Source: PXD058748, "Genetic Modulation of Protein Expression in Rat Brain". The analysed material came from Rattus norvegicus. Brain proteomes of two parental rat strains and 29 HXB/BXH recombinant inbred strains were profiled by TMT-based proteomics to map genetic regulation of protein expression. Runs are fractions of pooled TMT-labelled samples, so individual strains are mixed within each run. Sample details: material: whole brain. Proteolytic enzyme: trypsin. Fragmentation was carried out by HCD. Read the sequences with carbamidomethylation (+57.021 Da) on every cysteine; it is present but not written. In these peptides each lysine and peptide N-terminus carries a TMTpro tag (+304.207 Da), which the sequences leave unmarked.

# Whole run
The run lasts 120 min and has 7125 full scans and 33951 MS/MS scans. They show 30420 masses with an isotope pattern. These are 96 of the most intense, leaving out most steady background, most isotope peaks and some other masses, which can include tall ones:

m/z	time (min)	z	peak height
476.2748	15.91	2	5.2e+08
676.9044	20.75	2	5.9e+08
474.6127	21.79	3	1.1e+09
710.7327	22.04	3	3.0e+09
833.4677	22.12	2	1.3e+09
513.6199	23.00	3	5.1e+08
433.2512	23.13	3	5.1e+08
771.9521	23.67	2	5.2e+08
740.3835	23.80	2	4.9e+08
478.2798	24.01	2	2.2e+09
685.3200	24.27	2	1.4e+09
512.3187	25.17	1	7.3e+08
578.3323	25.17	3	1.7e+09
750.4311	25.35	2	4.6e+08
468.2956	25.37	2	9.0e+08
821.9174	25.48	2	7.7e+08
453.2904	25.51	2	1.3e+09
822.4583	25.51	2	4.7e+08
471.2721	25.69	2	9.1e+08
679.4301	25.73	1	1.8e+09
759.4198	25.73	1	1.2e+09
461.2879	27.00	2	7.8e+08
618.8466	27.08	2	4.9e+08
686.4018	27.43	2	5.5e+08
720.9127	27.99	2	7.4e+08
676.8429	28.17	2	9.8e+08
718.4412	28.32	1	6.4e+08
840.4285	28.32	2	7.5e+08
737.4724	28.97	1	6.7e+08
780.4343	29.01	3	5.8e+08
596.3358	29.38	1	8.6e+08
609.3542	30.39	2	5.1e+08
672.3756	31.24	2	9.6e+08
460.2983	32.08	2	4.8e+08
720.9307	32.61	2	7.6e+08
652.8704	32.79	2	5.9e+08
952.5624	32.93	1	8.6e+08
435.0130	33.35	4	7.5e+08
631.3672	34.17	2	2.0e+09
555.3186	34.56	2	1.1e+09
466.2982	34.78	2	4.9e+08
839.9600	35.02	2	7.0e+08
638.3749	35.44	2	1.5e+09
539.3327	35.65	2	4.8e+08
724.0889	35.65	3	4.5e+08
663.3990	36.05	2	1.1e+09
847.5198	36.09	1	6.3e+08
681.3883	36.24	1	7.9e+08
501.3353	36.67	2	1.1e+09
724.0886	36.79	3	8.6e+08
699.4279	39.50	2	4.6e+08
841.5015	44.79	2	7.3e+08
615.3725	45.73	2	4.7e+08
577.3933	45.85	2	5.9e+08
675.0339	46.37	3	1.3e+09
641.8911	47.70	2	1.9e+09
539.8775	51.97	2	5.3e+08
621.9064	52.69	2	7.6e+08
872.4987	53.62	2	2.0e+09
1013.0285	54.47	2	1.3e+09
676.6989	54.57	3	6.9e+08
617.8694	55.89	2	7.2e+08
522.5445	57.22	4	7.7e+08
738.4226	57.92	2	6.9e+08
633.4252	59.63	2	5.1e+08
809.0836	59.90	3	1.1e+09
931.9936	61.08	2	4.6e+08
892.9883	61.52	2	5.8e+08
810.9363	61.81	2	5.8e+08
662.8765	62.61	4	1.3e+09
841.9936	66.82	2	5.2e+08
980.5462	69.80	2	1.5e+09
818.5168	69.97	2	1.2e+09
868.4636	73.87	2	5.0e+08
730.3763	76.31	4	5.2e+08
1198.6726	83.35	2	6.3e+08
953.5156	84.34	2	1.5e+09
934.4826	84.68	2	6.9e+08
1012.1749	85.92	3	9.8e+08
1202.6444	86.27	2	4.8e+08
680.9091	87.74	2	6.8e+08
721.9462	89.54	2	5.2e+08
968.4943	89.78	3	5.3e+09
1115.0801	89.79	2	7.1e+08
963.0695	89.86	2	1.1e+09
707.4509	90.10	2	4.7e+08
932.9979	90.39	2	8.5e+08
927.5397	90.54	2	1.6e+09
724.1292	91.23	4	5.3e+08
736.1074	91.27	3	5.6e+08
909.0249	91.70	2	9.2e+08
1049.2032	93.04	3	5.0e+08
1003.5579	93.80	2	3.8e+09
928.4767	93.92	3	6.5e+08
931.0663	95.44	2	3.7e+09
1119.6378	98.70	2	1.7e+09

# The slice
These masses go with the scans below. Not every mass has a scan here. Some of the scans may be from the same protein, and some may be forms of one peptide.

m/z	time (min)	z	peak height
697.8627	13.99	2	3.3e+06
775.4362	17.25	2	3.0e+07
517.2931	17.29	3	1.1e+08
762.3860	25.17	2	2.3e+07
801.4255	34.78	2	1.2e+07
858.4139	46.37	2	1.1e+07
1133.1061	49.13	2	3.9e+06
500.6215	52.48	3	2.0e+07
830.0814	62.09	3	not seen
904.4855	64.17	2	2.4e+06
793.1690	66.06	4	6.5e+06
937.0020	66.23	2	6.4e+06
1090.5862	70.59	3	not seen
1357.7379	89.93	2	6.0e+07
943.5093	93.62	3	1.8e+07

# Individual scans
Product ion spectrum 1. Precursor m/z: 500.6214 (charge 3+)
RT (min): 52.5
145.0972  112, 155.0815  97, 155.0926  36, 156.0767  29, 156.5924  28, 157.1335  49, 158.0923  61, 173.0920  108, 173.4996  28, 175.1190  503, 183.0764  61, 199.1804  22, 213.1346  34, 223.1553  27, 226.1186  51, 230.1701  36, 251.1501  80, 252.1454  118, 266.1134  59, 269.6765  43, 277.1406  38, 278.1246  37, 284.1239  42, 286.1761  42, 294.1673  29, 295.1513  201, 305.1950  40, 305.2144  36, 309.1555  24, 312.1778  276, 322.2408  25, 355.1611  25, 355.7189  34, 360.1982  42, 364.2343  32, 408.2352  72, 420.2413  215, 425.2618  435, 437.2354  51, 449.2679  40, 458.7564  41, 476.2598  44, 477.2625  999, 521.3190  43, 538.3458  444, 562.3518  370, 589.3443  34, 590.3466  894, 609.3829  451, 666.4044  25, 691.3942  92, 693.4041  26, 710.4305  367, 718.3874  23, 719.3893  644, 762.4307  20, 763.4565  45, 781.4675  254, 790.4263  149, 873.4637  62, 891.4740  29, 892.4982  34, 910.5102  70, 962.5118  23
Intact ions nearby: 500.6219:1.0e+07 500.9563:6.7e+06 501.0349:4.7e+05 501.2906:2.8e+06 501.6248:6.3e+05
Likeliest peptide: DGLEATALLHR
Match confidence: confident, 99%
Ion assignments:
175.1190	y1+
312.1778	y2+
156.5924	y2++
425.2618	y3+
213.1346	y3++
538.3458	y4+
269.6765	y4++
609.3829	y5+
305.1950	y5++
710.4305	y6+
355.7189	y6++
781.4675	y7+
910.5102	y8+
420.2413	b1+
477.2625	b2+
590.3466	b3+
719.3893	b4+
790.4263	b5+
891.4740	b6+
962.5118	b7+
158.0923	y1-NH3+
294.1673	y2-H2O+
295.1513	y2-NH3+
408.2352	y3-NH3+
521.3190	y4-NH3+
693.4041	y6-NH3+
763.4565	y7-H2O+
892.4982	y8-H2O+
873.4637	b6-H2O+
449.2679	a2+
562.3518	a3+
691.3942	a4+
762.4307	a5+
145.0972	int(AT-CO)
155.0815	int(AT-H2O)
173.0920	int(AT)
223.1553	int(LH-CO)
251.1501	int(LH)
286.1761	int(TAL)
364.2343	int(LLH)
305.2144	whole tag

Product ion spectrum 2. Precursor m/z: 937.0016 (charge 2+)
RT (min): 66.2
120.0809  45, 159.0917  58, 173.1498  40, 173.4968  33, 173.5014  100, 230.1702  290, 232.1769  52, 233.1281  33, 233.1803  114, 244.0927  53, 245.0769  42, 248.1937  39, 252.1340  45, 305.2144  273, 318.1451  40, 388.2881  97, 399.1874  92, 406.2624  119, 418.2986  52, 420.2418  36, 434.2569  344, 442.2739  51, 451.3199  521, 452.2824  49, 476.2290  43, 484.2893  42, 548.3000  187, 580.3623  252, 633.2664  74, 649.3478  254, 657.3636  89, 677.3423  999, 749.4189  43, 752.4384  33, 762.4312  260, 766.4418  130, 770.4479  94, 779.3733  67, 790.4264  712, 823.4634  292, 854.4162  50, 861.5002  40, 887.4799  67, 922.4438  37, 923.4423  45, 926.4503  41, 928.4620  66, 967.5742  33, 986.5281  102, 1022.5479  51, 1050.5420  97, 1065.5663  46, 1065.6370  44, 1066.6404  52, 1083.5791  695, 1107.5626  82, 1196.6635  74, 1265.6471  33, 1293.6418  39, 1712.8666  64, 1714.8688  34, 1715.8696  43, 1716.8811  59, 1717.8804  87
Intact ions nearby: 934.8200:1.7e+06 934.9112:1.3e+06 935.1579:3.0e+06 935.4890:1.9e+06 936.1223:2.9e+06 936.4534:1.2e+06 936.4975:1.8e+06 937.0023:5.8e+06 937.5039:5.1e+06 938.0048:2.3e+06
Likeliest peptide: ENELPYGWEK
Match confidence: confident, 99%
Ion assignments:
451.3199	y1+
580.3623	y2+
766.4418	y3+
823.4634	y4+
986.5281	y5+
1083.5791	y6+
1196.6635	y7+
434.2569	b1+
548.3000	b2+
677.3423	b3+
790.4264	b4+
887.4799	b5+
1050.5420	b6+
1107.5626	b7+
1293.6418	b8+
749.4189	y3-NH3+
1065.5663	y6-H2O+
406.2624	a1+
649.3478	a3+
762.4312	a4+
1022.5479	a6+
1265.6471	a8+
244.0927	int(NE)
318.1451	int(PYG)
633.2664	int(PYGWE)
159.0917	immonium W
305.2144	whole tag

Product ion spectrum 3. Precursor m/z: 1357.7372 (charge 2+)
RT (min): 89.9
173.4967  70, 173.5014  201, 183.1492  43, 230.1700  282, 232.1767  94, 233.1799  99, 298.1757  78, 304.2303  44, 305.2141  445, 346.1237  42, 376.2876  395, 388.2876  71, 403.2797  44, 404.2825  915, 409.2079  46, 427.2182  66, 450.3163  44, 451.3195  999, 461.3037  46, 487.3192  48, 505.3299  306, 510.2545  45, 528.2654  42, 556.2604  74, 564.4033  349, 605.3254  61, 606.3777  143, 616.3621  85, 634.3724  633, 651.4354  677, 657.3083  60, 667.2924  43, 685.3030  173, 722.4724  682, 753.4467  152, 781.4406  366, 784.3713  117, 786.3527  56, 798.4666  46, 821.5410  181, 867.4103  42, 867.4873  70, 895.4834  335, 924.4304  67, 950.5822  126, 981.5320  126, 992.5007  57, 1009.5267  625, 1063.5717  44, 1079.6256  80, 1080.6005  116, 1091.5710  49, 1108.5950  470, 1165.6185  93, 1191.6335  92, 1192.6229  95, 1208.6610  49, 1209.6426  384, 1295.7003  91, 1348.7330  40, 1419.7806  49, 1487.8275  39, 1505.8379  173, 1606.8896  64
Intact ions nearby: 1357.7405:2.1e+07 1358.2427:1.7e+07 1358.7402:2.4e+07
Likeliest peptide: VTEFNNVTPLSEEEVASIK
Match confidence: confident, 99%
Ion assignments:
451.3195	y1+
564.4033	y2+
651.4354	y3+
722.4724	y4+
821.5410	y5+
950.5822	y6+
1079.6256	y7+
1208.6610	y8+
1295.7003	y9+
1505.8379	y11+
1606.8896	y12+
404.2825	b1+
505.3299	b2+
634.3724	b3+
781.4406	b4+
895.4834	b5+
1009.5267	b6+
1108.5950	b7+
1209.6426	b8+
1419.7806	b10+
1487.8275	y11-H2O+
487.3192	b2-H2O+
616.3621	b3-H2O+
992.5007	b6-NH3+
1091.5710	b7-NH3+
1191.6335	b8-H2O+
1192.6229	b8-NH3+
376.2876	a1+
606.3777	a3+
753.4467	a4+
867.4873	a5+
981.5320	a6+
1080.6005	a7+
1348.7330	precursor-H2O++
298.1757	int(VTP)
346.1237	int(SEE)
427.2182	int(PLSE)
556.2604	int(PLSEE)
685.3030	int(PLSEEE)
305.2141	whole tag

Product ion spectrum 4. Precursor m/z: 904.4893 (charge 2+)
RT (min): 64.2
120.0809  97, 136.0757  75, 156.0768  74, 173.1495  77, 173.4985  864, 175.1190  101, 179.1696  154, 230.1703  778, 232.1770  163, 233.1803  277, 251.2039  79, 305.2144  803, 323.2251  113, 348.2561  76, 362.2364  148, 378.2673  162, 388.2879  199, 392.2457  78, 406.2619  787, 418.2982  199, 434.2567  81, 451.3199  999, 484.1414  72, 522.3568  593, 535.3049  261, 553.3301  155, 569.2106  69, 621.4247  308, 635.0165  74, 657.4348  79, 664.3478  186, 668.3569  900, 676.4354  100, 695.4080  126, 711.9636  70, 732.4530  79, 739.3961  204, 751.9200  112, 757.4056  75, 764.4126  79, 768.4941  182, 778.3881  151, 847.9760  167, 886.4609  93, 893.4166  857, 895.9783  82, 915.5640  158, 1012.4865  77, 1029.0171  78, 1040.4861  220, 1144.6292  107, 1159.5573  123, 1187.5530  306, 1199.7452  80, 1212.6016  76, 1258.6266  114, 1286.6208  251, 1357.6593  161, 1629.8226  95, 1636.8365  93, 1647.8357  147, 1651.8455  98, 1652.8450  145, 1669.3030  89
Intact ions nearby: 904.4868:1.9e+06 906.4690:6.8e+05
Likeliest peptide: TEENDFFVAK
Match confidence: confident, 99%
Ion assignments:
451.3199	y1+
522.3568	y2+
621.4247	y3+
768.4941	y4+
915.5640	y5+
1144.6292	y7+
406.2619	b1+
535.3049	b2+
664.3478	b3+
778.3881	b4+
893.4166	b5+
1040.4861	b6+
1187.5530	b7+
1286.6208	b8+
1357.6593	b9+
378.2673	a1+
1012.4865	a6+
1159.5573	a7+
1258.6266	a8+
895.9783	precursor-NH3++
120.0809	immonium F
305.2144	whole tag

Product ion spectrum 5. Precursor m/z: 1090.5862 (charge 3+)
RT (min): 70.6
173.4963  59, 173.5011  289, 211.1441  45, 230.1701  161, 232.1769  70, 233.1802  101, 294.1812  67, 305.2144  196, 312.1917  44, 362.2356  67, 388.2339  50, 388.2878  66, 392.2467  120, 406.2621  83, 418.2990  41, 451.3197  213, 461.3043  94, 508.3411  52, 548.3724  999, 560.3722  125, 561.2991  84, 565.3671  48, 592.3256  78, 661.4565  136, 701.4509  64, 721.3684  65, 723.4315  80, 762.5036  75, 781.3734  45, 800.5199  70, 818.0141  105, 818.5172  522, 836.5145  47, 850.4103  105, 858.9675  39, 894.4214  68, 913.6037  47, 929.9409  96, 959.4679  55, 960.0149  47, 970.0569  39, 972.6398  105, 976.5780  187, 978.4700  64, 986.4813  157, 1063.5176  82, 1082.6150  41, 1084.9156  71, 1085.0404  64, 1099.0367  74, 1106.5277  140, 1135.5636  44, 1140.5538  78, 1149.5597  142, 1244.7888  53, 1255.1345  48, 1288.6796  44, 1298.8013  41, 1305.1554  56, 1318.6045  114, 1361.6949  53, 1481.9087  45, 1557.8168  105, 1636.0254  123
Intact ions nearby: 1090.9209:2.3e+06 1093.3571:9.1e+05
Likeliest peptide: TGEEEQQPDSRPEALPGATPLTLPK
Match confidence: confident, 99%
Ion assignments:
451.3197	y1+
548.3724	y2+
661.4565	y3+
762.5036	y4+
972.6398	y6+
1298.8013	y10+
976.5780	y16++
1082.6150	y18++
406.2621	b1+
592.3256	b3+
721.3684	b4+
850.4103	b5+
978.4700	b6+
1106.5277	b7+
1318.6045	b9+
781.3734	b11++
894.4214	b13++
929.9409	b14++
986.4813	b15++
1063.5176	b17++
1099.0367	b18++
1149.5597	b19++
1305.1554	b22++
1361.6949	b23++
1140.5538	b19-H2O++
1084.9156	precursor-NH3+++
211.1441	int(LP)
294.1812	int(TPL-H2O)
312.1917	int(TPL)
305.2144	whole tag

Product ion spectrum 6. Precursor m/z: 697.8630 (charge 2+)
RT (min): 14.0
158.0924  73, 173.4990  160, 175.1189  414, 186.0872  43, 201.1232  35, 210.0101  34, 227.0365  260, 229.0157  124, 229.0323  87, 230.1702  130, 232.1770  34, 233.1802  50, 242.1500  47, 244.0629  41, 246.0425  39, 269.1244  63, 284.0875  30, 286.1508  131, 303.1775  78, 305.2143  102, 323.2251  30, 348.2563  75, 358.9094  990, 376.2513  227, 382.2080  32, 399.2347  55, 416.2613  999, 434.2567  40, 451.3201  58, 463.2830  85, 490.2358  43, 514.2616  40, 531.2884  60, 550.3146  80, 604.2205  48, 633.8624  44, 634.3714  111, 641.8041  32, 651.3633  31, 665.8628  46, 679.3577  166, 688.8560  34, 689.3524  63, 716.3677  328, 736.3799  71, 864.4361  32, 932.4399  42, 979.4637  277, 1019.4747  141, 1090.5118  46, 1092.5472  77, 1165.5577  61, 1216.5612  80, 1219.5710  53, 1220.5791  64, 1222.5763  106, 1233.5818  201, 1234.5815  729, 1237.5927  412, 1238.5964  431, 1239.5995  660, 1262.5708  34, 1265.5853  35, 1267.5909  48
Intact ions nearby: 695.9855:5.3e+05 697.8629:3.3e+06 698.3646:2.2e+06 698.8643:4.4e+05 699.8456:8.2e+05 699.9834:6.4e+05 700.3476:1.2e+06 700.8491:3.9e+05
Likeliest peptide: ASSEGQDLQR
Match confidence: confident, 99%
Ion assignments:
175.1189	y1+
303.1775	y2+
416.2613	y3+
531.2884	y4+
716.3677	y6+
932.4399	y8+
1019.4747	y9+
376.2513	b1+
463.2830	b2+
550.3146	b3+
679.3577	b4+
736.3799	b5+
864.4361	b6+
979.4637	b7+
1092.5472	b8+
158.0924	y1-NH3+
286.1508	y2-NH3+
399.2347	y3-NH3+
514.2616	y4-NH3+
348.2563	a1+
651.3633	a4+
688.8560	precursor-H2O++
689.3524	precursor-NH3++
305.2143	whole tag

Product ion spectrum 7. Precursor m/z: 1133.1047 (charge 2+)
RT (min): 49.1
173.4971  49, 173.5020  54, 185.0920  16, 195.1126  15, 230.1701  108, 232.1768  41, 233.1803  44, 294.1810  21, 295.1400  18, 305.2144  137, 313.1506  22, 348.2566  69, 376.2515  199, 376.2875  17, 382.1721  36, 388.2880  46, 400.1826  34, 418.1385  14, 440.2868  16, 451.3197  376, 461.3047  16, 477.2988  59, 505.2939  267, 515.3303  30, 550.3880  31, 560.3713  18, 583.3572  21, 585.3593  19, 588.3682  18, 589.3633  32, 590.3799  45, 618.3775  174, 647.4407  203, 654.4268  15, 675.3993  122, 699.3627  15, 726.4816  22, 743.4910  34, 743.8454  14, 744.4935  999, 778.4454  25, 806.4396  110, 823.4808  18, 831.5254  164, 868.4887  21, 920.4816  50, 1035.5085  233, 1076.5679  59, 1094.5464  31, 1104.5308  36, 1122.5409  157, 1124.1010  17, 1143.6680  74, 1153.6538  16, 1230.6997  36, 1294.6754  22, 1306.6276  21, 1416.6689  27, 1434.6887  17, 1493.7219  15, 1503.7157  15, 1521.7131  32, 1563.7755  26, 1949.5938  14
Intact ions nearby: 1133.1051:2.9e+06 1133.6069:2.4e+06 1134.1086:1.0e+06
Likeliest peptide: AELGMNDSPSQSPPVK
Match confidence: confident, 99%
Ion assignments:
451.3197	y1+
550.3880	y2+
647.4407	y3+
744.4935	y4+
831.5254	y5+
1143.6680	y8+
1230.6997	y9+
376.2515	b1+
505.2939	b2+
618.3775	b3+
675.3993	b4+
806.4396	b5+
920.4816	b6+
1035.5085	b7+
1122.5409	b8+
1306.6276	b10+
1434.6887	b11+
1521.7131	b12+
726.4816	y4-H2O+
1104.5308	b8-H2O+
1416.6689	b11-H2O+
1503.7157	b12-H2O+
348.2566	a1+
477.2988	a2+
590.3799	a3+
778.4454	a5+
1094.5464	a8+
1493.7219	a12+
1124.1010	precursor-H2O++
185.0920	int(SP)
195.1126	int(PP)
294.1810	int(PPV)
295.1400	int(PSQ-H2O)
313.1506	int(PSQ)
400.1826	int(SPSQ)
418.1385	int(GMND)
305.2144	whole tag

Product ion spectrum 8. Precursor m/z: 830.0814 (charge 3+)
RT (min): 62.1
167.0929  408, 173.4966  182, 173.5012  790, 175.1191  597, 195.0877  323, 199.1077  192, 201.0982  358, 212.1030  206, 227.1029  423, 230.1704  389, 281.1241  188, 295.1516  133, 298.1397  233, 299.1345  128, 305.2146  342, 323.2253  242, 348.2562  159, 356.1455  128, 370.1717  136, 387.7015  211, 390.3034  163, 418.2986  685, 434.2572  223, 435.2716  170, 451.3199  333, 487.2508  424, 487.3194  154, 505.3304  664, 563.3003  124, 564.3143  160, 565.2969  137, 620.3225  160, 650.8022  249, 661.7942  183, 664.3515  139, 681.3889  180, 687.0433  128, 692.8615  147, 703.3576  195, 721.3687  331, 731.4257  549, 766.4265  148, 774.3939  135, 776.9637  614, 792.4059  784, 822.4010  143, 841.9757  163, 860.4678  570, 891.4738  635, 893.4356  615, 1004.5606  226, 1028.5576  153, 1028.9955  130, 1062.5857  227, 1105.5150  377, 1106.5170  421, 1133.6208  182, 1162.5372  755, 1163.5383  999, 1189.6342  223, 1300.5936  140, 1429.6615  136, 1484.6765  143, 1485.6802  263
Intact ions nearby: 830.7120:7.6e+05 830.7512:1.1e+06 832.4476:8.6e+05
Likeliest peptide: EEGTAVLGAGHGPDAEEEFLR
Match confidence: confident, 99%
Ion assignments:
175.1191	y1+
435.2716	y3+
564.3143	y4+
822.4010	y6+
893.4356	y7+
1105.5150	y9+
1162.5372	y10+
1484.6765	y14+
434.2572	b1+
563.3003	b2+
620.3225	b3+
721.3687	b4+
792.4059	b5+
891.4738	b6+
1004.5606	b7+
1189.6342	b10+
703.3576	b4-H2O+
774.3939	b5-H2O+
305.2146	whole tag
1106.5170	y9+ isotope
1163.5383	y10+ isotope

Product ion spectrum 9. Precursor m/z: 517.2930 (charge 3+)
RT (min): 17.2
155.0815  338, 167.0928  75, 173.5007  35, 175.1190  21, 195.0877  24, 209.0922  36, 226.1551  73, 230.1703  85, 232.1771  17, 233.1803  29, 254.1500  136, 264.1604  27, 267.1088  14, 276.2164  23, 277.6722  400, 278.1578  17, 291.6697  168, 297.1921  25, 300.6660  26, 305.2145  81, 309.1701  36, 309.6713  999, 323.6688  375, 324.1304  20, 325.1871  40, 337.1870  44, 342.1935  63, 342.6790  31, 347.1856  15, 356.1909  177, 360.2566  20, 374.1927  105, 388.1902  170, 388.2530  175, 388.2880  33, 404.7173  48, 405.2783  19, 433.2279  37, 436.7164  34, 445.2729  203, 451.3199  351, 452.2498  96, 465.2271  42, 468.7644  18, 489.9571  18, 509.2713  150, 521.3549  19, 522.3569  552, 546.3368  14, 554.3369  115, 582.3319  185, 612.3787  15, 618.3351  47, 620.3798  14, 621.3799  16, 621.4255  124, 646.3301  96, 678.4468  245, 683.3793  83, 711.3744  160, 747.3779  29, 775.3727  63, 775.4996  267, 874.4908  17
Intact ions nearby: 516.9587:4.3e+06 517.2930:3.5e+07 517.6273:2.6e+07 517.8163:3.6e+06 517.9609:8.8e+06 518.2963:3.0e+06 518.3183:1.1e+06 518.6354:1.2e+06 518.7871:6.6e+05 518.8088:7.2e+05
Likeliest peptide: M(ox)GHEPGVAK
Match confidence: confident, 99%
Ion assignments:
451.3199	y1+
522.3569	y2+
621.4255	y3+
678.4468	y4+
775.4996	y5+
388.2530	y5++
452.2498	b1+
509.2713	b2+
646.3301	b3+
323.6688	b3++
775.3727	b4+
388.1902	b4++
436.7164	b5++
465.2271	b6++
445.2729	b2-CH4SO+
582.3319	b3-CH4SO+
711.3744	b4-CH4SO+
618.3351	a3+
747.3779	a4+
254.1500	int(PGV)
324.1304	int(GHE)
325.1871	int(PGVA)
305.2145	whole tag

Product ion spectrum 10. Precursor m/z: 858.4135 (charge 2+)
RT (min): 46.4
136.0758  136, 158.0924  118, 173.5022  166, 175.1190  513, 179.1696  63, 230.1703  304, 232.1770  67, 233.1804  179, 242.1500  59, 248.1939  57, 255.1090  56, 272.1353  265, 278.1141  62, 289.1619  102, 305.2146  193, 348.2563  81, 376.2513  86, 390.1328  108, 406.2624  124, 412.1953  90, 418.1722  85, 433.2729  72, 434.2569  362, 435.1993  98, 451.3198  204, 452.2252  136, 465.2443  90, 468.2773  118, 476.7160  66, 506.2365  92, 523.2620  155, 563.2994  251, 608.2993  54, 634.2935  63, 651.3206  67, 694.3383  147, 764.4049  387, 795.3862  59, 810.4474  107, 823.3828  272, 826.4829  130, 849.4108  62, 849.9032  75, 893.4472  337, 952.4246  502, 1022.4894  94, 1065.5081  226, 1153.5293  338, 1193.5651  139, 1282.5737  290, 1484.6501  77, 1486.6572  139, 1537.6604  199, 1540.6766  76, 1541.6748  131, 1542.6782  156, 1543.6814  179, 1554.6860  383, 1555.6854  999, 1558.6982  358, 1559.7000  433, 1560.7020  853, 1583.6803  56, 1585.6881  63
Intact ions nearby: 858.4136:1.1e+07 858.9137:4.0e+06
Likeliest peptide: EEMEELQAYNR
Match confidence: confident, 99%
Ion assignments:
175.1190	y1+
289.1619	y2+
452.2252	y3+
523.2620	y4+
651.3206	y5+
764.4049	y6+
893.4472	y7+
1022.4894	y8+
1153.5293	y9+
1282.5737	y10+
434.2569	b1+
563.2994	b2+
694.3383	b3+
823.3828	b4+
952.4246	b5+
1065.5081	b6+
1193.5651	b7+
158.0924	y1-NH3+
272.1353	y2-NH3+
435.1993	y3-NH3+
506.2365	y4-NH3+
634.2935	y5-NH3+
406.2624	a1+
795.3862	a4+
849.4108	precursor-H2O++
849.9032	precursor-NH3++
242.1500	int(LQ)
278.1141	int(YN)
390.1328	int(EME)
136.0758	immonium Y
305.2146	whole tag

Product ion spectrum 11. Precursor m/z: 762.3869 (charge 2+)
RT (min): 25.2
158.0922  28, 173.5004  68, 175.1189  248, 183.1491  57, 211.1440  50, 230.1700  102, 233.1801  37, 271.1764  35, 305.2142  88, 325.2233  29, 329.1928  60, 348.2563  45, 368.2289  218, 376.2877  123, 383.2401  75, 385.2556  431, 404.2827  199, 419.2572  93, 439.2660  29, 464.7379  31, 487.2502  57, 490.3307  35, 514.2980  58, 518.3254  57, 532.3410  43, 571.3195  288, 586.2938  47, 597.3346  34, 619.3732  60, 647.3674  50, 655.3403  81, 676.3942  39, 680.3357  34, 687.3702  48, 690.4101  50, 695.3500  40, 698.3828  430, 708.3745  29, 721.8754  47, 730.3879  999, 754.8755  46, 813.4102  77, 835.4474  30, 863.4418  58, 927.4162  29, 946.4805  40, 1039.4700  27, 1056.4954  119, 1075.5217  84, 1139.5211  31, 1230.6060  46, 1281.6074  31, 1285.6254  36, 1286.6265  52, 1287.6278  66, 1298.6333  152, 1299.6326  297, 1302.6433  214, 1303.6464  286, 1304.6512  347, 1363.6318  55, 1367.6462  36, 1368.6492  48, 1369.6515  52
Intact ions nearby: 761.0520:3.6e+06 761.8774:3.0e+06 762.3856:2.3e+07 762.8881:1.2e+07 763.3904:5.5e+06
Likeliest peptide: VNEDTM(ox)EPLR
Match confidence: confident, 99%
Ion assignments:
175.1189	y1+
385.2556	y3+
514.2980	y4+
404.2827	b1+
518.3254	b2+
647.3674	b3+
863.4418	b5+
1139.5211	b7+
158.0922	y1-NH3+
271.1764	y2-NH3+
368.2289	y3-NH3+
597.3346	y5-CH4SO+
698.3828	y6-CH4SO+
813.4102	y7-CH4SO+
1056.4954	y9-CH4SO+
946.4805	b6-CH4SO+
1075.5217	b7-CH4SO+
376.2877	a1+
490.3307	a2+
619.3732	a3+
835.4474	a5+
730.3879	precursor-CH4SO++
305.2142	whole tag

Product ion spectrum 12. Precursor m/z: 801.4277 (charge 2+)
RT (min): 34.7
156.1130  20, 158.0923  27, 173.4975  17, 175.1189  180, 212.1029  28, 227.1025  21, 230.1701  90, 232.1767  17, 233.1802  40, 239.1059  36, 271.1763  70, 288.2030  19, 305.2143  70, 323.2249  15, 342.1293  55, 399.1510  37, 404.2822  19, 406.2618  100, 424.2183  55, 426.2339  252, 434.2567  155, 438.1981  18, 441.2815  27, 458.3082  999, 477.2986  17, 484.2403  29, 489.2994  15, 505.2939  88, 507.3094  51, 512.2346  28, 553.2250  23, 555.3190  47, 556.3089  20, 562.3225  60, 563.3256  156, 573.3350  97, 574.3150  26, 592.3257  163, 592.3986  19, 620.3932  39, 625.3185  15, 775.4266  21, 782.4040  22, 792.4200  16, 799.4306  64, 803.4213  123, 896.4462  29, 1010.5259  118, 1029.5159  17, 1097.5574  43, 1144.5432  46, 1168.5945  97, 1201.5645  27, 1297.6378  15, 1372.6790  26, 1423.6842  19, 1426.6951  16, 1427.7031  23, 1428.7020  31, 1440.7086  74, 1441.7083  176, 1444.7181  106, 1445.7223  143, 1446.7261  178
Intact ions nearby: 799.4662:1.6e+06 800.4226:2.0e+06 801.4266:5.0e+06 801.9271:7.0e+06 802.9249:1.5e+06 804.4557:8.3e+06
Likeliest peptide: EASPNPEDGIIR
Match confidence: confident, 99%
Ion assignments:
175.1189	y1+
288.2030	y2+
458.3082	y4+
573.3350	y5+
799.4306	y7+
1010.5259	y9+
1097.5574	y10+
1168.5945	y11+
434.2567	b1+
505.2939	b2+
592.3257	b3+
803.4213	b5+
1029.5159	b7+
1144.5432	b8+
1201.5645	b9+
158.0923	y1-NH3+
271.1763	y2-NH3+
441.2815	y4-NH3+
555.3190	y5-H2O+
556.3089	y5-NH3+
782.4040	y7-NH3+
896.4462	y8-NH3+
574.3150	b3-H2O+
406.2618	a1+
477.2986	a2+
775.4266	a5+
792.4200	precursor-H2O++
212.1029	int(PN)
227.1025	int(PE)
342.1293	int(PED)
399.1510	int(PEDG)
438.1981	int(PNPE)
512.2346	int(PEDGI)
553.2250	int(PNPED)
625.3185	int(PEDGII)
305.2143	whole tag

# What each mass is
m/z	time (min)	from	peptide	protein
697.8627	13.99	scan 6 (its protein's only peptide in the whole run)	ASSEGQDLQR	Ppip5k1 (rests on one peptide)
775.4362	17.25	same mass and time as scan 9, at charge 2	M(ox)GHEPGVAK	Cldn11
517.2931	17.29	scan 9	M(ox)GHEPGVAK	Cldn11
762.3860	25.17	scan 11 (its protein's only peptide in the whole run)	VNEDTM(ox)EPLR	Slc27a1 (rests on one peptide)
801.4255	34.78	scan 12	EASPNPEDGIIR	Plxnb2
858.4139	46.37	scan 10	EEMEELQAYNR	Adcy6 (or a close relative)
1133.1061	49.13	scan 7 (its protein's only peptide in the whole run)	AELGMNDSPSQSPPVK	Acss2 (rests on one peptide)
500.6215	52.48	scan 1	DGLEATALLHR	Plxnb2
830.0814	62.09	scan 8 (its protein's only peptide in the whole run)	EEGTAVLGAGHGPDAEEEFLR	Fam98c (rests on one peptide)
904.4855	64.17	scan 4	TEENDFFVAK	Aftph
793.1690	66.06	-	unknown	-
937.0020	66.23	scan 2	ENELPYGWEK	Magi2
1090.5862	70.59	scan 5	TGEEEQQPDSRPEALPGATPLTLPK	a variant or close relative of Pclo
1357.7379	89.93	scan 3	VTEFNNVTPLSEEEVASIK	Map4
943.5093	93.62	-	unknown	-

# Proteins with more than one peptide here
- Scans 1 and 12: 2 peptides of Plexin-B2 (Plxnb2, A6K7K6). These scans cover residues 379-389 and 650-661 of its 1841 residues.